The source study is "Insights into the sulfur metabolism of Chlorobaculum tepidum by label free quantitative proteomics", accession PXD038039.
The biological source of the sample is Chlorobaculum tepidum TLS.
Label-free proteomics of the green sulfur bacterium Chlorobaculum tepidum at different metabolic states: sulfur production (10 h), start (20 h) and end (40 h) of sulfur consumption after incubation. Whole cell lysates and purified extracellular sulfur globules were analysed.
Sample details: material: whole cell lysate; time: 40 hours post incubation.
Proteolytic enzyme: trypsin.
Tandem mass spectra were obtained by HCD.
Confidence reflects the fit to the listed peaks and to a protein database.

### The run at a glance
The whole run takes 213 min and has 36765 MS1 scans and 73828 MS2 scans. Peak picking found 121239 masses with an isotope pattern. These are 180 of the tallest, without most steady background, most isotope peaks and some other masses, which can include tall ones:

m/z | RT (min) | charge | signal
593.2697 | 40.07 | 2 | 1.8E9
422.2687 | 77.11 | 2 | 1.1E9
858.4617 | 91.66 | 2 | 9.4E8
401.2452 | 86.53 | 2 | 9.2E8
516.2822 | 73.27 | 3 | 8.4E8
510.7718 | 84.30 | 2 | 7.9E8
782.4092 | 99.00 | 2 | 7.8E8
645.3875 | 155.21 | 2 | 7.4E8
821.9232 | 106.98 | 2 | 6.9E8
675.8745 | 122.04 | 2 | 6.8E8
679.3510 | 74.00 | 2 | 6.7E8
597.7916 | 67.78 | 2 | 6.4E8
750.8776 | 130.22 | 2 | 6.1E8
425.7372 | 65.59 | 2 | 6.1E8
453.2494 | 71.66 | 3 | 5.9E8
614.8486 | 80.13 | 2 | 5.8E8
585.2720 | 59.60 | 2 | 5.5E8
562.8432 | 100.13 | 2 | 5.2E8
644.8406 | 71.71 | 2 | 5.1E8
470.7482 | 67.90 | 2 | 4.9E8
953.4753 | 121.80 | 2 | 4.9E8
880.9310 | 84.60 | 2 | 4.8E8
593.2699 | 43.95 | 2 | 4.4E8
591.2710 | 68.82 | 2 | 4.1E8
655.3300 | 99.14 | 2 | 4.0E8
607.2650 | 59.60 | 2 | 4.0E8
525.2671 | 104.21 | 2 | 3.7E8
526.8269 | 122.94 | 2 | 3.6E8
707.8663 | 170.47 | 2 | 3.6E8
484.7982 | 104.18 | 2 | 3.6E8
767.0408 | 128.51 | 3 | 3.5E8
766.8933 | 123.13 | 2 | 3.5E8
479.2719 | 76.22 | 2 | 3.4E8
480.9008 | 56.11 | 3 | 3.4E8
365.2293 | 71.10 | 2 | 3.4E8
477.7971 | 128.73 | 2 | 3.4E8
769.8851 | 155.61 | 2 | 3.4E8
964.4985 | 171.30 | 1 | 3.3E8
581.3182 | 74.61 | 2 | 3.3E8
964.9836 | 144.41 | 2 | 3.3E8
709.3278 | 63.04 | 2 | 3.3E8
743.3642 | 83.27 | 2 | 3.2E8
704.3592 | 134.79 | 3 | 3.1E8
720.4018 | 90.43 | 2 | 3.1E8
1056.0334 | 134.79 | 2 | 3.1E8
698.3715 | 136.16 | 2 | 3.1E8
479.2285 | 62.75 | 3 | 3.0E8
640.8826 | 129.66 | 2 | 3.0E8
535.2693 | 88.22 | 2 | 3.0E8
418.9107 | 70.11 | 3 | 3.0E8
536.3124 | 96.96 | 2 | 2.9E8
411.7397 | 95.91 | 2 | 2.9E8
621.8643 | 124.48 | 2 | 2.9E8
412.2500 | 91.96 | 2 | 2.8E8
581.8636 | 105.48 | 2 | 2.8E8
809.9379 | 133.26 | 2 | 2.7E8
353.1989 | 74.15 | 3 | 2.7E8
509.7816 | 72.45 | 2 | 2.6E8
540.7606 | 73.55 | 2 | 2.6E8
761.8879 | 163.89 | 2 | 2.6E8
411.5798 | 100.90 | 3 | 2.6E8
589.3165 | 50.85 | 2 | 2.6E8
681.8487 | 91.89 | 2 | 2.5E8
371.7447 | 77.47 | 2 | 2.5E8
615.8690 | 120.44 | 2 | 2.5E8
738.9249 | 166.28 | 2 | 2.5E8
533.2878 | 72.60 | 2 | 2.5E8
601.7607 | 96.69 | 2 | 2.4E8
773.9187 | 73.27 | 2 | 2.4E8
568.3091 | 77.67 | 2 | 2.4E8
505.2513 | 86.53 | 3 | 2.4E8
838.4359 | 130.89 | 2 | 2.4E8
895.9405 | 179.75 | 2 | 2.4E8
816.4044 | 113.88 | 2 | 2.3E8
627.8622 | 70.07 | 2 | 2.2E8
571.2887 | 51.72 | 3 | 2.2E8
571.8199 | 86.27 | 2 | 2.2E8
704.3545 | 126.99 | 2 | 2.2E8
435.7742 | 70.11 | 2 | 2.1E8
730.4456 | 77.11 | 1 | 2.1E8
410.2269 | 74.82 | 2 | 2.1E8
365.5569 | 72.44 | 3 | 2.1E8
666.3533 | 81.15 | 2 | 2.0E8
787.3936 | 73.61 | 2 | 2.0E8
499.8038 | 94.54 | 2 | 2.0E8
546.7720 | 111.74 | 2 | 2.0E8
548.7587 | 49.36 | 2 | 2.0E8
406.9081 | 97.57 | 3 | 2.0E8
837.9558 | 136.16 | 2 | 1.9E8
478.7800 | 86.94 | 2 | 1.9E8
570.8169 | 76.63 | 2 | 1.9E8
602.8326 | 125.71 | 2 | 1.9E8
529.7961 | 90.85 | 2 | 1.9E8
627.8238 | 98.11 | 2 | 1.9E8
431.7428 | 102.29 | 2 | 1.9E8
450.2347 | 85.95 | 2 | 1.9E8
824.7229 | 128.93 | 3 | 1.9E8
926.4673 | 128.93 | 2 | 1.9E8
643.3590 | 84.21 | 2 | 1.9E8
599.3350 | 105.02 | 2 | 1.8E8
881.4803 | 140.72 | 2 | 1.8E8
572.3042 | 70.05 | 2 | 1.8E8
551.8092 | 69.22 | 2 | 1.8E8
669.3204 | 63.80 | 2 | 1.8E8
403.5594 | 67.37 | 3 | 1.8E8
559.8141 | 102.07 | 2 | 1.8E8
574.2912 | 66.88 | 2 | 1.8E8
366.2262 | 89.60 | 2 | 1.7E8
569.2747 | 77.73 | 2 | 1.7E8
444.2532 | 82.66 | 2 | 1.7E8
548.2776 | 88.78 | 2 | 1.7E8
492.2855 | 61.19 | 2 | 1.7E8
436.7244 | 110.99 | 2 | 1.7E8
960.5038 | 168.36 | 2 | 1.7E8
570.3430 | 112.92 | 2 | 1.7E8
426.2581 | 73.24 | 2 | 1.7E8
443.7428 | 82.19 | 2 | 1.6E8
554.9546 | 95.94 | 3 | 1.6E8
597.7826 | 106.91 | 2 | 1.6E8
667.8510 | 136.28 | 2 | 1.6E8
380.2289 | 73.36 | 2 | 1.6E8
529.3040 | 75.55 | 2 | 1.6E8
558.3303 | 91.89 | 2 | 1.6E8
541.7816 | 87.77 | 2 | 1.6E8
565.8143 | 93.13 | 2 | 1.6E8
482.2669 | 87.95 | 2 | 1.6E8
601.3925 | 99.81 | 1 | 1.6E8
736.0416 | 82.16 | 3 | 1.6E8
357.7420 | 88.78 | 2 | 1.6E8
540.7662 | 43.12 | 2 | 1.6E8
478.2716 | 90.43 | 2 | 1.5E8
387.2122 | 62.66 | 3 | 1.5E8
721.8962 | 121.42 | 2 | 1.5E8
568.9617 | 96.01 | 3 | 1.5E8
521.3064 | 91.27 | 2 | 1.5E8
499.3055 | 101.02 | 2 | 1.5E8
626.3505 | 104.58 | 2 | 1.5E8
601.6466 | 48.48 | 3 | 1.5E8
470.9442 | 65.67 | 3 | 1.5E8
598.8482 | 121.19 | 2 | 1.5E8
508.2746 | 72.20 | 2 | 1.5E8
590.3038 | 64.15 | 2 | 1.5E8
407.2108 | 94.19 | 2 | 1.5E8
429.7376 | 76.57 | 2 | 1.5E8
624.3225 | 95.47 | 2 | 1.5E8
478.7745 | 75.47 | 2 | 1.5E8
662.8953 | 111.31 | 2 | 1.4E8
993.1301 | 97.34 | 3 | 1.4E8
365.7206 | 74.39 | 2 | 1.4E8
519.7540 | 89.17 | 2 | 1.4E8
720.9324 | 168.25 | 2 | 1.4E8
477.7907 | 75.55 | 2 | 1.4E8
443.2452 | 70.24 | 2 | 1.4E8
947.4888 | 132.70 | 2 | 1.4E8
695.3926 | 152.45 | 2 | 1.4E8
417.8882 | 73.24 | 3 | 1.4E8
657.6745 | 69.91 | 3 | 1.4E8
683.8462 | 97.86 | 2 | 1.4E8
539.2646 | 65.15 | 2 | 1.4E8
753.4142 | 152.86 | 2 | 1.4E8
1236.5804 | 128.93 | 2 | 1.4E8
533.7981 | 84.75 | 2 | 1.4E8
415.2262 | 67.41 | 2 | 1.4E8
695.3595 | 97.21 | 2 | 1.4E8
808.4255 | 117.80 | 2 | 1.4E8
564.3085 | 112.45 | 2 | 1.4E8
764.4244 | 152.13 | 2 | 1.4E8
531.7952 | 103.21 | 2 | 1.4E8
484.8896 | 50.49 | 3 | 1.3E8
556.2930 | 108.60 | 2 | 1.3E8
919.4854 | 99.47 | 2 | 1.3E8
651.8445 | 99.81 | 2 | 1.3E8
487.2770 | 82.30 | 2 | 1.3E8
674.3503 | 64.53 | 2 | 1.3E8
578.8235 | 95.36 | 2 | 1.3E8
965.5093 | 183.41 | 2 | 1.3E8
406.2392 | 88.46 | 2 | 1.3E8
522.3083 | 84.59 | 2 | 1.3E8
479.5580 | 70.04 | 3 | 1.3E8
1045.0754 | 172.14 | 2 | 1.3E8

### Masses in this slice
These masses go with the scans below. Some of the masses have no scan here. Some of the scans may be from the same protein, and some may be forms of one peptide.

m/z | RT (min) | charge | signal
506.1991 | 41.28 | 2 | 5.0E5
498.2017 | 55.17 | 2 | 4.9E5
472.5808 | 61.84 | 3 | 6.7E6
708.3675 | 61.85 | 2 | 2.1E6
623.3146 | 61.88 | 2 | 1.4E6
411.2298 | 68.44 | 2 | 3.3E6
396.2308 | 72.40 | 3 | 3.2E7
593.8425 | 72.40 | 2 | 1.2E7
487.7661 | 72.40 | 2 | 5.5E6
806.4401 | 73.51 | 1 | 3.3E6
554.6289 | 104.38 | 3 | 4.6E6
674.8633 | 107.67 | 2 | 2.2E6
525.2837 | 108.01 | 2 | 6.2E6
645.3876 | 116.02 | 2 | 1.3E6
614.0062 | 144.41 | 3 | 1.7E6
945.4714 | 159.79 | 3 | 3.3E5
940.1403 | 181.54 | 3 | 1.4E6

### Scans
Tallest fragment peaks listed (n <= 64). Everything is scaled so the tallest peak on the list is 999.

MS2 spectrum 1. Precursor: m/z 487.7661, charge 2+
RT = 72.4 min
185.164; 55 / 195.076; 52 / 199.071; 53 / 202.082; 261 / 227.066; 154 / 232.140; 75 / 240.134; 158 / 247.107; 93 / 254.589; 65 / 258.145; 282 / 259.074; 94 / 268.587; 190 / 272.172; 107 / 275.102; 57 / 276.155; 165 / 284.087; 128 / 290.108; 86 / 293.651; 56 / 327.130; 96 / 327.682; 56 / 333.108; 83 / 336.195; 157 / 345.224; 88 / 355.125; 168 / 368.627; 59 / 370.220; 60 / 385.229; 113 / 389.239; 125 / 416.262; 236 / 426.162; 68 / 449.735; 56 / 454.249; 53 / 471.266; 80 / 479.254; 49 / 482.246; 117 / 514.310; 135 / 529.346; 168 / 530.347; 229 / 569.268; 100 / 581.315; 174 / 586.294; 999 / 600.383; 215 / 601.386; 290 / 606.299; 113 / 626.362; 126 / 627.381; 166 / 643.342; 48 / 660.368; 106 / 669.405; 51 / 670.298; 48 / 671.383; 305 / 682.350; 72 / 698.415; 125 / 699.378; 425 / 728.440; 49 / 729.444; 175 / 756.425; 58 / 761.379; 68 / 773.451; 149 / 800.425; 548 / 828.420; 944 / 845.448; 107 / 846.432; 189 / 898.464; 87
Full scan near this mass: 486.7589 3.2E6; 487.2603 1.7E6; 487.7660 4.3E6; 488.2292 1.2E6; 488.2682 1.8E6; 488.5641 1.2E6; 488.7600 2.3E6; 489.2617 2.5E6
Call: SNIRDIEK - near certain
Peaks accounted for: 276.16: y2, 389.24: y3, 660.37: y5, 773.45: y6, 202.08: b2, 471.27: b4, 586.29: b5, 293.65: b5++, 699.38: b6, 828.42: b7, 258.15: y2-H2O, 643.34: y5-NH3, 756.43: y6-NH3, 569.27: b5-NH3, 682.35: b6-NH3, 671.38: a6, 800.43: a7, 479.25: prec-NH3++

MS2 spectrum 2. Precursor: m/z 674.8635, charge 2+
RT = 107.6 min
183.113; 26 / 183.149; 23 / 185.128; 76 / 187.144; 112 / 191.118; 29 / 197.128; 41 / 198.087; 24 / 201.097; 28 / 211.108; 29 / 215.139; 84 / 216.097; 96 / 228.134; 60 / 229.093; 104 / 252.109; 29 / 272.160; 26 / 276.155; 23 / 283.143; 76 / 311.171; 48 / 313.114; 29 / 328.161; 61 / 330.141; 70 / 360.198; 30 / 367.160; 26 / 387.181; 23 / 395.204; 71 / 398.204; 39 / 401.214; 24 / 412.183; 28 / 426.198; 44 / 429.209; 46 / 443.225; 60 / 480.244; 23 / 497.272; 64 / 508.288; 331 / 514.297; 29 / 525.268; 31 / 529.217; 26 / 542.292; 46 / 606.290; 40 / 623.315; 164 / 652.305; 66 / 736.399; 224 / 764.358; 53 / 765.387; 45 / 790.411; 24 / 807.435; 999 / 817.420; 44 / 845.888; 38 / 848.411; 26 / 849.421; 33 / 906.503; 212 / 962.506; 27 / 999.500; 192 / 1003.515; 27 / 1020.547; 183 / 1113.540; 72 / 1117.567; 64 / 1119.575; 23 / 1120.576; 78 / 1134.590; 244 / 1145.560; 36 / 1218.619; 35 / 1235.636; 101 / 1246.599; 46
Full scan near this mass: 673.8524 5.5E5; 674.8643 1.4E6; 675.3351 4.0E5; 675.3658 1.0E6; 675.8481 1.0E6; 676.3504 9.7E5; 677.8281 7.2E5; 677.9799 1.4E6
Call: ITNNVALDLGYR - near certain
Peaks accounted for: 395.20: y3, 508.29: y4, 623.32: y5, 736.40: y6, 807.44: y7, 906.50: y8, 1020.55: y9, 1134.59: y10, 1235.64: y11, 215.14: b2, 443.23: b4, 542.29: b5, 606.29: y5-NH3, 790.41: y7-NH3, 1003.52: y9-NH3, 1117.57: y10-NH3, 1218.62: y11-NH3, 197.13: b2-H2O, 311.17: b3-H2O, 426.20: b4-NH3, 525.27: b5-NH3, 187.14: a2, 514.30: a5, 185.13: internal AL, 198.09: internal TN-H2O, 201.10: internal NN-CO, 216.10: internal TN, 229.09: internal NN, 328.16: internal NNV, 330.14: internal TNN, 429.21: internal TNNV

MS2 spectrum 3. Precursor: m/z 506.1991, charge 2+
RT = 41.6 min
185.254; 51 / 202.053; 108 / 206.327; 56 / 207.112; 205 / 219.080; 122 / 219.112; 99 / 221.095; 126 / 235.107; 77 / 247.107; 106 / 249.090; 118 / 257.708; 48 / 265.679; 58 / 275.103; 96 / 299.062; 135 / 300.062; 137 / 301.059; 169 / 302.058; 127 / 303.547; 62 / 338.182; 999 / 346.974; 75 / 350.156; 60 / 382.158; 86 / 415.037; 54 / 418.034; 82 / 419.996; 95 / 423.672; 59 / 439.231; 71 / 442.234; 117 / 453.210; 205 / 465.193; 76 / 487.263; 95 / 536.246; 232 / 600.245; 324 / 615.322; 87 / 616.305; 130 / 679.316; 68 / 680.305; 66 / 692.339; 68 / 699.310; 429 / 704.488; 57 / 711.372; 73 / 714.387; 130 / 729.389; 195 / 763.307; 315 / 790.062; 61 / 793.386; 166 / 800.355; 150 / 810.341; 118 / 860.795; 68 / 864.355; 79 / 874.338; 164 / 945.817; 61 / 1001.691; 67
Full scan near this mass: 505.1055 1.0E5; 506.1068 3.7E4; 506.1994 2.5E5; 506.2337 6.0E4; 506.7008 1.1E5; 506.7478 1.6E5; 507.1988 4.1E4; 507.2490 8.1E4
Call: M(+15.99)TYM(+15.99)DYR - near certain
Peaks accounted for: 338.18: y2, 453.21: y3, 600.25: y4, 763.31: y5, 382.16: y5++, 864.36: y6, 249.09: b2, 536.25: y4-CH4SO, 699.31: y5-CH4SO, 350.16: y5-CH4SO++, 800.36: y6-CH4SO, 423.67: y6-H2O++, 221.10: a2

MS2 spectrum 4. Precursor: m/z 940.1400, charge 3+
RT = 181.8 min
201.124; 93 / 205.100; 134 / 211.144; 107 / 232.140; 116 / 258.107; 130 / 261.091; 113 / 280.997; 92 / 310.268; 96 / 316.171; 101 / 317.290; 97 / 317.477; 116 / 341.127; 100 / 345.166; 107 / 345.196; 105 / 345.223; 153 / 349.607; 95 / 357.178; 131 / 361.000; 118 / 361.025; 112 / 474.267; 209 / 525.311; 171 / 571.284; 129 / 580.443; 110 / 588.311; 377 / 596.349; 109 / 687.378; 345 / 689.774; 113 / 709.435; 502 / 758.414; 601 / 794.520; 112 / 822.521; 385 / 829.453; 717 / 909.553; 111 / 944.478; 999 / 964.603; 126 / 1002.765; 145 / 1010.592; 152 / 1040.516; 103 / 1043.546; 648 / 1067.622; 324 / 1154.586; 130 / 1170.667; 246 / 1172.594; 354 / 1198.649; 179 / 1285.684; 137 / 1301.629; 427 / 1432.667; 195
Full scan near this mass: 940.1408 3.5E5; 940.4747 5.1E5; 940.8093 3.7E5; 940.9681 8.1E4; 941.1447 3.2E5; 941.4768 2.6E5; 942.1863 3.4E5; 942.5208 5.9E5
Call: ATGRPLIISTGMSTMEEVDAAVNELGR - near certain
Peaks accounted for: 232.14: y2, 345.22: y3, 474.27: y4, 588.31: y5, 687.38: y6, 758.41: y7, 829.45: y8, 944.48: y9, 1043.55: y10, 1172.59: y11, 1301.63: y12, 1432.67: y13, 596.35: b6, 709.44: b7, 822.52: b8, 909.55: b9, 1010.59: b10, 1067.62: b11, 1198.65: b12, 1285.68: b13, 571.28: y5-NH3, 1154.59: y11-H2O, 525.31: b11-H2O++, 794.52: a8, 1170.67: a12, 201.12: internal IS, 211.14: internal PL, 258.11: internal DAA, 261.09: internal ME, 357.18: internal NEL

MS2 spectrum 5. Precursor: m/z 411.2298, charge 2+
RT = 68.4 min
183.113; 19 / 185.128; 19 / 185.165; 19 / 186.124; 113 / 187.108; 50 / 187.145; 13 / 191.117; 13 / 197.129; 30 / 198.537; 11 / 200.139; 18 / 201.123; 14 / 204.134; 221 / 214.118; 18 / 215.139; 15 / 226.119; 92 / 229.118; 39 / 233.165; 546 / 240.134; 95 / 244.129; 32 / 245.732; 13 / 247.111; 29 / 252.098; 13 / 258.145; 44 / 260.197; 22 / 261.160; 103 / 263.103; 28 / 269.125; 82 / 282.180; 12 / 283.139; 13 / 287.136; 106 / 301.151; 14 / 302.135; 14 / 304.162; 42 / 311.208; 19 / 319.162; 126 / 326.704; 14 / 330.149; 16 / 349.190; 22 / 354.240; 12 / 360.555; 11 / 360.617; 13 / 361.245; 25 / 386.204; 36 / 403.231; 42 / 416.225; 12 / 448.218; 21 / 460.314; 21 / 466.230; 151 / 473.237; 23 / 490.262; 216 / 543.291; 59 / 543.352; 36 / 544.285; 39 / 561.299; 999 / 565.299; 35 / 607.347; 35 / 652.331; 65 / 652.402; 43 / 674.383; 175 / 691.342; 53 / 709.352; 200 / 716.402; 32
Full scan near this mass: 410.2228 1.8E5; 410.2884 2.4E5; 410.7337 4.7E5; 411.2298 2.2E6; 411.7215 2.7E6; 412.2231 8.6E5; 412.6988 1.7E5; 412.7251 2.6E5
Call: FLASVER - near certain
Peaks accounted for: 304.16: y2, 403.23: y3, 490.26: y4, 561.30: y5, 674.38: y6, 261.16: b2, 287.14: y2-NH3, 386.20: y3-NH3, 473.24: y4-NH3, 543.29: y5-H2O, 233.17: a2, 185.13: internal LA, 187.11: internal SV, 201.12: internal VE-CO, 229.12: internal VE
Apparently also in the isolation window: LGSVFDGK/2 at m/z 411.72, with 204.13: y2, 258.15: b3, 319.16: y3, 466.23: y4, 565.30: y5, 652.33: y6, 709.35: y7

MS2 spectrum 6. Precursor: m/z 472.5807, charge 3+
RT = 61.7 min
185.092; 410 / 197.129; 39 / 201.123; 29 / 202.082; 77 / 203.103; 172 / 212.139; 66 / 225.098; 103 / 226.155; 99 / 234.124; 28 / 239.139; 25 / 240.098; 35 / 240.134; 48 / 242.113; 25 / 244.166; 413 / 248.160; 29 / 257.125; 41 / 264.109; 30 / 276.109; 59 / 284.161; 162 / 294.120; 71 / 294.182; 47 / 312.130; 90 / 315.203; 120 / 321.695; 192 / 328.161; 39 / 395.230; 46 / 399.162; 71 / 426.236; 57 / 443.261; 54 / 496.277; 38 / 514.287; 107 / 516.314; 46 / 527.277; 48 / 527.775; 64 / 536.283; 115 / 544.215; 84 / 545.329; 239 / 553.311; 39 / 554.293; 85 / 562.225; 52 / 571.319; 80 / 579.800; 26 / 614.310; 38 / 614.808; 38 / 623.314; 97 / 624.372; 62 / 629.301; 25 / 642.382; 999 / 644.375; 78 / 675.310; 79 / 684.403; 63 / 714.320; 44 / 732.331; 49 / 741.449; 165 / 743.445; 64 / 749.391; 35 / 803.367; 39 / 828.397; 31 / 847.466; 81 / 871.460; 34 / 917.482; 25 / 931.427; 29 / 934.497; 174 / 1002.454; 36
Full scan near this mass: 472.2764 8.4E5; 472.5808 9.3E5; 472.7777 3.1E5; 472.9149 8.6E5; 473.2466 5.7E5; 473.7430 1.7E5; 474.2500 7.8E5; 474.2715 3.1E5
Call: GLSSHSYIQQAPK - near certain
Peaks accounted for: 244.17: y2, 315.20: y3, 443.26: y4, 571.32: y5, 684.40: y6, 847.47: y7, 934.50: y8, 536.28: y9++, 579.80: y10++, 623.31: y11++, 732.33: b7, 226.16: y2-H2O, 426.24: y4-NH3, 554.29: y5-NH3, 527.28: y9-H2O++, 527.78: y9-NH3++, 614.31: y11-H2O++, 240.13: b3-H2O, 714.32: b7-H2O, 294.12: internal SSH-H2O, 312.13: internal SSH, 328.16: internal QQA, 399.16: internal SSHS, 614.81: y11-H2O++ iso1
Apparently also in the isolation window: TTVPPSLTK/2 at m/z 472.28, with 203.10: b2, 248.16: y2, 496.28: b5, 545.33: y5, 642.38: y6, 741.45: y7

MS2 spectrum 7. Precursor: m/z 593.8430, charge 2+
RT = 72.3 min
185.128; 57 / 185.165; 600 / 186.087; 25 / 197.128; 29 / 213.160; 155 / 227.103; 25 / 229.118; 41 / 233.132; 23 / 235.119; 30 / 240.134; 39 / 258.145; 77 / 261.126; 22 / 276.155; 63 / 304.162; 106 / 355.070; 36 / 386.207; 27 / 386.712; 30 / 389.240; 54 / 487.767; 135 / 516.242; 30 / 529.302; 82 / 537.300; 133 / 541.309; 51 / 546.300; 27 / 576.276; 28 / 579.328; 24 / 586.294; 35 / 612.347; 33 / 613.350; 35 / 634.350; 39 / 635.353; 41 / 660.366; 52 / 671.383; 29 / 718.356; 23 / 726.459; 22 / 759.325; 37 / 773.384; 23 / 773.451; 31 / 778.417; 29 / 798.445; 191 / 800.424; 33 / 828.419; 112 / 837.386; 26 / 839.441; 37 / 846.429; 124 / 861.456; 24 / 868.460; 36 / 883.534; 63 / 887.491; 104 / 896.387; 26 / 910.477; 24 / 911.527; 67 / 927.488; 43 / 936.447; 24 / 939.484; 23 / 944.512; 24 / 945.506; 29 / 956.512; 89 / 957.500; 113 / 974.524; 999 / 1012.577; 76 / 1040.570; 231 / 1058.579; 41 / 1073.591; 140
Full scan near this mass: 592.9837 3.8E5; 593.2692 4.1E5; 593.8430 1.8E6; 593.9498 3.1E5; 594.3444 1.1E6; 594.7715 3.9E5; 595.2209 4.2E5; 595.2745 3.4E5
Against scan 1, this peptide measures about 212.15 Da heavier. The two peak together, so the shorter may have broken off the longer in the ion source. Recurring here: that scan's y2, y3, y5 and y6. Moved by the same mass: scan 1's b5 to 798.45 (b7 here), b6 to 911.53 (b8 here), b7 to 1040.57 (b9 here).
Call: LVSNIRDIEK - near certain
Peaks accounted for: 276.16: y2, 389.24: y3, 660.37: y5, 773.45: y6, 887.49: y7, 974.52: y8, 487.77: y8++, 1073.59: y9, 537.30: y9++, 213.16: b2, 798.45: b7, 911.53: b8, 1040.57: b9, 258.15: y2-H2O, 956.51: y8-H2O, 957.50: y8-NH3, 185.17: a2, 883.53: a8, 1012.58: a9, 229.12: internal DI

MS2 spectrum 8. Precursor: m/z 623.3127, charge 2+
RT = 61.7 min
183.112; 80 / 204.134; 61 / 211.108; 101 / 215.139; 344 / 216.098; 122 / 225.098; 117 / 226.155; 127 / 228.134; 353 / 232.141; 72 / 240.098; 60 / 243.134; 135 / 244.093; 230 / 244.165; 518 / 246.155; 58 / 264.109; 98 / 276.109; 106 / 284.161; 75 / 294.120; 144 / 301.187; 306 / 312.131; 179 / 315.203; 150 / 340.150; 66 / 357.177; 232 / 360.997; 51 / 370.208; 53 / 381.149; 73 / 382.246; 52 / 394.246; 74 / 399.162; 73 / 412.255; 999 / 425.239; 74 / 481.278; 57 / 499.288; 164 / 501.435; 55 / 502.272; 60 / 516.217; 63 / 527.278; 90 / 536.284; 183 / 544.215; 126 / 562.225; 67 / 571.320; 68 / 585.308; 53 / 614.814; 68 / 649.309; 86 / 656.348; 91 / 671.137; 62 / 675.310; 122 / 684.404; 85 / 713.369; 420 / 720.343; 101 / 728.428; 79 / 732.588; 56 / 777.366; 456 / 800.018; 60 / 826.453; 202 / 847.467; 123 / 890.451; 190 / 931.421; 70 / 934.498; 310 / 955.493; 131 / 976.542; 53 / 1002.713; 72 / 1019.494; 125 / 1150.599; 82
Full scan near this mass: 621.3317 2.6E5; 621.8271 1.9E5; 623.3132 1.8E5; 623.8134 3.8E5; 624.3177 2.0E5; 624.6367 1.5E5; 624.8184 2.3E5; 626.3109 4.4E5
Relative to scan 6, this peptide measures about 170.11 Da lighter. Shared peaks include that scan's y2, y3, y5, y6, y7, y8 and y9++. Moved by the same mass: that scan's b7 to 562.23 (b5 here).
Call: SSHSYIQQAPK - near certain
Peaks accounted for: 244.17: y2, 315.20: y3, 571.32: y5, 684.40: y6, 847.47: y7, 934.50: y8, 536.28: y9++, 312.13: b3, 399.16: b4, 562.23: b5, 675.31: b6, 931.42: b8, 226.16: y2-H2O, 527.28: y9-H2O++, 294.12: b3-H2O, 381.15: b4-H2O, 544.22: b5-H2O, 370.21: internal IQQ

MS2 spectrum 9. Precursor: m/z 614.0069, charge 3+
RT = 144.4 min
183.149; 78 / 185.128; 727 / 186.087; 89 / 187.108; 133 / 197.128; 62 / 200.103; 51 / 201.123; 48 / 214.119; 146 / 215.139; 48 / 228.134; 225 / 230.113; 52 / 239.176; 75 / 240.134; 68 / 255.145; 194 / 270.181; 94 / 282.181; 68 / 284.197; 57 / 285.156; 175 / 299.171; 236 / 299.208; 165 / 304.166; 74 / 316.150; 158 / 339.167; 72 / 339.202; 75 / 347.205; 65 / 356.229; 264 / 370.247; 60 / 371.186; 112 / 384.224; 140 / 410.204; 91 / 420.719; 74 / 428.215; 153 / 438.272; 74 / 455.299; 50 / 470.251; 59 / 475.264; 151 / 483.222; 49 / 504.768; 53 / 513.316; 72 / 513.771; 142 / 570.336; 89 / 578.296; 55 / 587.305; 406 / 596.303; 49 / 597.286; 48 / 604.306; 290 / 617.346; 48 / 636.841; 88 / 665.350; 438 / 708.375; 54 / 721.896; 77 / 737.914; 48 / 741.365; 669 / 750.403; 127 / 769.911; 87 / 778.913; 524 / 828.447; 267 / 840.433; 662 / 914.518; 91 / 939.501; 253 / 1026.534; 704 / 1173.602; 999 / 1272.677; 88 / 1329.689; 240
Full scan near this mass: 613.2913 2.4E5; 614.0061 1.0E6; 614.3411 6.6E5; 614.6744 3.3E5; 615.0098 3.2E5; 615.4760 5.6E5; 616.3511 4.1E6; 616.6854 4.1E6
Call: LAVGGLGVFSVVHEQATR - near certain
Peaks accounted for: 347.21: y3, 475.26: y4, 604.31: y5, 741.37: y6, 371.19: y6++, 840.43: y7, 420.72: y7++, 939.50: y8, 470.25: y8++, 1026.53: y9, 513.77: y9++, 1173.60: y10, 587.31: y10++, 1272.68: y11, 636.84: y11++, 1329.69: y12, 665.35: y12++, 721.90: y13++, 750.40: y14++, 778.91: y15++, 828.45: y16++, 185.13: b2, 284.20: b3, 504.77: y9-H2O++, 578.30: y10-H2O++, 769.91: y15-H2O++, 187.11: internal SV, 200.10: internal QA, 214.12: internal VGG, 228.13: internal AVG, 270.18: internal LGV, 285.16: internal AVGG, 304.17: internal GVF

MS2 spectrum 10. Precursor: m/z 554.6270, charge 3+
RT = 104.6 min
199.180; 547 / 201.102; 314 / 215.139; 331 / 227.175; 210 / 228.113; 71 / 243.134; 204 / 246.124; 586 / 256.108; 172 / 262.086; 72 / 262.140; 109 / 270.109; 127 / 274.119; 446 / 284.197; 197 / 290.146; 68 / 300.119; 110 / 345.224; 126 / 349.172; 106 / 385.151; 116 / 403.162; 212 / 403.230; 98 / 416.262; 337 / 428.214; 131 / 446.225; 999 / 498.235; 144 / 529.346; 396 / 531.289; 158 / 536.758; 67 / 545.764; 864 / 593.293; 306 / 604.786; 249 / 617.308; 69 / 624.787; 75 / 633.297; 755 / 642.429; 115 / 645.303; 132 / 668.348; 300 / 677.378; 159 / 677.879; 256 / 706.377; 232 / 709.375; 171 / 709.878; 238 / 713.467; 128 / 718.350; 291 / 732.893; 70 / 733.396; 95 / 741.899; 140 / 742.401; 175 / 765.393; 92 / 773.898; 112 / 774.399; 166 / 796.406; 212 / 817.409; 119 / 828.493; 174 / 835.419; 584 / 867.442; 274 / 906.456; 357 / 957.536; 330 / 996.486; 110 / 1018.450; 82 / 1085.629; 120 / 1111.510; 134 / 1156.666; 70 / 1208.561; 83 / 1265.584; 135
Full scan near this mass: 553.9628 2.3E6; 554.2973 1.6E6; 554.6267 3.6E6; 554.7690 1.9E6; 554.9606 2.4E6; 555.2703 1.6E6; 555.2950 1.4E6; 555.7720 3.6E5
Call: LLGIGPDEAQHQLDR - near certain
Peaks accounted for: 290.15: y2, 403.23: y3, 531.29: y4, 668.35: y5, 796.41: y6, 867.44: y7, 996.49: y8, 1111.51: y9, 1208.56: y10, 604.79: y10++, 1265.58: y11, 633.30: y11++, 718.35: y13++, 227.18: b2, 284.20: b3, 624.79: y11-NH3++, 199.18: a2, 270.11: internal GPD
Apparently also in the isolation window: IEGGM(+15.99)AKEDAILAAVR/3 at m/z 553.96, with 243.13: b2, 345.22: y3, 416.26: y4, 529.35: y5, 642.43: y6, 713.47: y7, 828.49: y8, 957.54: y9, 1018.45: b10, 1085.63: y10, 1156.67: y11

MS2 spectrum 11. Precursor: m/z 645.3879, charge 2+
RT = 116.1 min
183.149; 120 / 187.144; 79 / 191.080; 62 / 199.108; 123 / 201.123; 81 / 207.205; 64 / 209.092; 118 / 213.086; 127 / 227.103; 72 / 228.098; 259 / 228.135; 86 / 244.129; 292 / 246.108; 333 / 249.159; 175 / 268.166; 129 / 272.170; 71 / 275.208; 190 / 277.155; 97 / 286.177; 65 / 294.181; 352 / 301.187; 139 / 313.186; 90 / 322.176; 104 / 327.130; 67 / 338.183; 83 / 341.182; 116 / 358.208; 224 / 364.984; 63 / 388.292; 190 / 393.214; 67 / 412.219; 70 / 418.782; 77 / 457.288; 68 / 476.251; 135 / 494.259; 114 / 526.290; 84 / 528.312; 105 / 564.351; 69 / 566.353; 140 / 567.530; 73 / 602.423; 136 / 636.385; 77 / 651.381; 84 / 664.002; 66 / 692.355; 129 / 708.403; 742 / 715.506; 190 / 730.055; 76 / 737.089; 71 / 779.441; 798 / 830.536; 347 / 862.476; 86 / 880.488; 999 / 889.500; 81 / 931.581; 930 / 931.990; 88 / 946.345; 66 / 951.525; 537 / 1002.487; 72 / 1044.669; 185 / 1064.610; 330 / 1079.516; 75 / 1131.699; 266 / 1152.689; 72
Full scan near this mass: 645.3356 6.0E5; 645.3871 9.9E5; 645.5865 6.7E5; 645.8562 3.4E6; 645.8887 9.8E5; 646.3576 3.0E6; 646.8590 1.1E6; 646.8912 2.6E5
Call: SASLTDLTLLKK - near certain
Peaks accounted for: 275.21: y2, 388.29: y3, 602.42: y5, 715.51: y6, 830.54: y7, 931.58: y8, 1044.67: y9, 1131.70: y10, 566.35: y10++, 246.11: b3, 457.29: y8-H2O++, 228.10: b3-H2O, 341.18: b4-H2O, 636.39: prec-H2O++

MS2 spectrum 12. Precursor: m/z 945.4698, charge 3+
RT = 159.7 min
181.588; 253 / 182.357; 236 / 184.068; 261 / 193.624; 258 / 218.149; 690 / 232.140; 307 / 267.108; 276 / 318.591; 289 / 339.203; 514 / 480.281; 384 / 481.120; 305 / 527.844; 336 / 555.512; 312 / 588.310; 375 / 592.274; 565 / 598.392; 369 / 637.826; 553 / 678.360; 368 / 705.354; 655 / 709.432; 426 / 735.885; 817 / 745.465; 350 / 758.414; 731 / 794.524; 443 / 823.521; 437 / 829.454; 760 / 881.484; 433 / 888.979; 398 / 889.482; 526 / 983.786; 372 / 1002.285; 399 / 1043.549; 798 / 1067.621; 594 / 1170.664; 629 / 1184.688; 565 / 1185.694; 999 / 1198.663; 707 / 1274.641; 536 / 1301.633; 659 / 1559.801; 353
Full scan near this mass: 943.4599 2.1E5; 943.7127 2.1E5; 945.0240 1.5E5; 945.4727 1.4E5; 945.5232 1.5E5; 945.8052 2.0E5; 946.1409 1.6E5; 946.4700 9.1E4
Relative to scan 4, this peptide measures about 15.99 Da heavier. Shared peaks include that scan's b11, b12, y2, y5, y7, y8, y10 and y12.
Call: ATGRPLIISTGMSTM(+15.99)EEVDAAVNELGR - very likely
Peaks accounted for: 232.14: y2, 588.31: y5, 758.41: y7, 829.45: y8, 1043.55: y10, 1301.63: y12, 709.43: b7, 1067.62: b11, 1198.66: b12, 1170.66: a12

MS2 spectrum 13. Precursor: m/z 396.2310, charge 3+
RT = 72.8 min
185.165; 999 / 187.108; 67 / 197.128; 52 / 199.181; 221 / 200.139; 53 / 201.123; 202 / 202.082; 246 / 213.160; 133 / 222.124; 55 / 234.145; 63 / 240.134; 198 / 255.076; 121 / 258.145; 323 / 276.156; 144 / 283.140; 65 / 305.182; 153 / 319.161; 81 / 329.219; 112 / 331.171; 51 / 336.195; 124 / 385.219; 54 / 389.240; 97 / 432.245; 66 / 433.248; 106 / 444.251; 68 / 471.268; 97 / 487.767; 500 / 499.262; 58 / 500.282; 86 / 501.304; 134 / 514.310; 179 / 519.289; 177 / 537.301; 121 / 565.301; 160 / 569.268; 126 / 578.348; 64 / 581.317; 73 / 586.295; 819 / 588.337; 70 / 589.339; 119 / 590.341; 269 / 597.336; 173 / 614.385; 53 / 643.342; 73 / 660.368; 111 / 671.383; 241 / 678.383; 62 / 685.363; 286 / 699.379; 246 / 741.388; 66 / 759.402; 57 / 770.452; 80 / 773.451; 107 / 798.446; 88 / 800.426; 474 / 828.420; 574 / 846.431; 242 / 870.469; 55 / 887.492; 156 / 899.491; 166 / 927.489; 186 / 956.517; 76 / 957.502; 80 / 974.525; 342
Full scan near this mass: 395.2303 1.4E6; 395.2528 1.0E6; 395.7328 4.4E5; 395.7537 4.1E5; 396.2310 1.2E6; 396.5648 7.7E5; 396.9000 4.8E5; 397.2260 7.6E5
Same neutral mass as scan 7, at another charge. The peaks in common include scan 7's y2, y3, y5, y6, y7, y8, y8++ and y9++.
Call: LVSNIRDIEK - near certain
Peaks accounted for: 276.16: y2, 389.24: y3, 660.37: y5, 773.45: y6, 887.49: y7, 444.25: y7++, 974.53: y8, 487.77: y8++, 537.30: y9++, 213.16: b2, 798.45: b7, 258.15: y2-H2O, 643.34: y5-NH3, 870.47: y7-NH3, 956.52: y8-H2O, 957.50: y8-NH3, 185.17: a2, 770.45: a7, 385.22: internal IRD, 471.27: internal SNIR, 499.26: internal NIRD

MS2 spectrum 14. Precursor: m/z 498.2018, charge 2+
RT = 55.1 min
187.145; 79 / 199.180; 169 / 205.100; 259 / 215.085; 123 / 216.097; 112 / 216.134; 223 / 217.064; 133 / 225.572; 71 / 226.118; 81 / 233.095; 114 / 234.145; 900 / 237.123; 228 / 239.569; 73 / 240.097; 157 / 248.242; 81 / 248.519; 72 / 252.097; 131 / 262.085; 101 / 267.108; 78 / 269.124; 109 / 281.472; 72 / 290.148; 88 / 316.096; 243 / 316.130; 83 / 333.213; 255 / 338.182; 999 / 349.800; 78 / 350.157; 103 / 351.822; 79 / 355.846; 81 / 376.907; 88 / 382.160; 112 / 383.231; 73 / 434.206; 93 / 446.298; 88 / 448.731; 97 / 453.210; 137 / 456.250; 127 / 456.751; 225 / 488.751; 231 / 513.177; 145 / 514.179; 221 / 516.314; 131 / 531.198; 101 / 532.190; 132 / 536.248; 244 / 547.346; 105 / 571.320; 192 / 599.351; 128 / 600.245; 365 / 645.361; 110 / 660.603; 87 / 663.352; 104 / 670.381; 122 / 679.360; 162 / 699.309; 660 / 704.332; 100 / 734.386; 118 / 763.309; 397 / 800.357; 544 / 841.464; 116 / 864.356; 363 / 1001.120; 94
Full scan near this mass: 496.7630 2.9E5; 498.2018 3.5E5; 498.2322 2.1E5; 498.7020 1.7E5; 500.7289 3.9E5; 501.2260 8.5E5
Against scan 3, the neutral mass is about 15.99 Da lighter. The peaks in common include scan 3's y2, y3, y4, y5, y5++ and y6. Moved by the same mass: that scan's b2 to 233.10.
Call: MTYM(+15.99)DYR - near certain
Peaks accounted for: 338.18: y2, 453.21: y3, 600.25: y4, 763.31: y5, 382.16: y5++, 864.36: y6, 233.10: b2, 536.25: y4-CH4SO, 699.31: y5-CH4SO, 350.16: y5-CH4SO++, 800.36: y6-CH4SO, 215.09: b2-H2O, 205.10: a2

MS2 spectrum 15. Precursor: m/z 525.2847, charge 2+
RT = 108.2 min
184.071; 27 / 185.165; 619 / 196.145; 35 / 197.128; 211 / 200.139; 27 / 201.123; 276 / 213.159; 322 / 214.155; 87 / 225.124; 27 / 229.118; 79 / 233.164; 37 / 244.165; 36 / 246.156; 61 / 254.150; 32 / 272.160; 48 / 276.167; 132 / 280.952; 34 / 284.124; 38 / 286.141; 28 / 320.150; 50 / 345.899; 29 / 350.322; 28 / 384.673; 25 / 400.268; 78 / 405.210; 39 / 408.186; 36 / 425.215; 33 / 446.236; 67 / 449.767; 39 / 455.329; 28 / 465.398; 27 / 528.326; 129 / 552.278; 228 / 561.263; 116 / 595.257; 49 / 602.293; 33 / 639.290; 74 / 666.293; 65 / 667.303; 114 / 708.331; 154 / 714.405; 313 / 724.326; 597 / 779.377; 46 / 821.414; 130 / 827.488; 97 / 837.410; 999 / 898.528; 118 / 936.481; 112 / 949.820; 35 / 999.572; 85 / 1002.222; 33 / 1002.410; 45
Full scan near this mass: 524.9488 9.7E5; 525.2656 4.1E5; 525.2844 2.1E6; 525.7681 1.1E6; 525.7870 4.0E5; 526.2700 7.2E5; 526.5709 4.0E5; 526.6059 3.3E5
Call: LVIGDFETR - near certain
Peaks accounted for: 276.17: y2, 405.21: y3, 552.28: y4, 667.30: y5, 724.33: y6, 837.41: y7, 936.48: y8, 213.16: b2, 185.17: a2, 286.14: internal IGD
Apparently also in the isolation window: QINSMTALWQRPK/3 at m/z 524.95, with 244.17: y2, 400.27: y3, 528.33: y4, 714.41: y5, 827.49: y6, 898.53: y7, 999.57: y8

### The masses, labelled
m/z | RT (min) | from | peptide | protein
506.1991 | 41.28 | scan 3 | M(+15.99)TYM(+15.99)DYR | Sialic acid synthase (Q8KE65)
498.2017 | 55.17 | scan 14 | MTYM(+15.99)DYR | Sialic acid synthase (Q8KE65)
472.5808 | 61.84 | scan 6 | GLSSHSYIQQAPK | SPOR domain-containing protein (Q8KBG0)
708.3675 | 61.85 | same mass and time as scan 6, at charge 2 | GLSSHSYIQQAPK | SPOR domain-containing protein (Q8KBG0)
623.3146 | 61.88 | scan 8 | SSHSYIQQAPK | SPOR domain-containing protein (Q8KBG0)
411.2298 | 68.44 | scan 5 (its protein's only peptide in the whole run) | FLASVER | menH (rests on one peptide)
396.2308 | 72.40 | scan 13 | LVSNIRDIEK | Sialic acid synthase (Q8KE65)
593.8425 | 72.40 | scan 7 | LVSNIRDIEK | Sialic acid synthase (Q8KE65)
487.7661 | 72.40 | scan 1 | SNIRDIEK | Sialic acid synthase (Q8KE65)
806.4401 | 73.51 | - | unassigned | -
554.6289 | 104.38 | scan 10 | LLGIGPDEAQHQLDR | SPOR domain-containing protein (Q8KBG0)
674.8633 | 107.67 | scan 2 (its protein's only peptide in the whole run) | ITNNVALDLGYR | Tia invasion determinant-related protein (Q8KF15) (rests on one peptide)
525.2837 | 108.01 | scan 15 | LVIGDFETR | SPOR domain-containing protein (Q8KBG0)
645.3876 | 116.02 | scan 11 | SASLTDLTLLKK | Sialic acid synthase (Q8KE65)
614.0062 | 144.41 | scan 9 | LAVGGLGVFSVVHEQATR | SPOR domain-containing protein (Q8KBG0)
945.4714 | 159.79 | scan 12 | ATGRPLIISTGMSTM(+15.99)EEVDAAVNELGR | Sialic acid synthase (Q8KE65)
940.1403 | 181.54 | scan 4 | ATGRPLIISTGMSTMEEVDAAVNELGR | Sialic acid synthase (Q8KE65)

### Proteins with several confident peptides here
- Scans 1, 3, 4, 7, 11, 12, 13 and 14: 5 peptides of Sialic acid synthase (CT0825, Q8KE65). These scans cover residues 67-73, 122-133, 136-162 and 248-257 of its 280 residues.
- Scans 6, 8, 9, 10 and 15: 5 peptides of SPOR domain-containing protein (CT1827, Q8KBG0). These scans cover residues 57-71, 86-103, 344-352 and 365-377 of its 387 residues.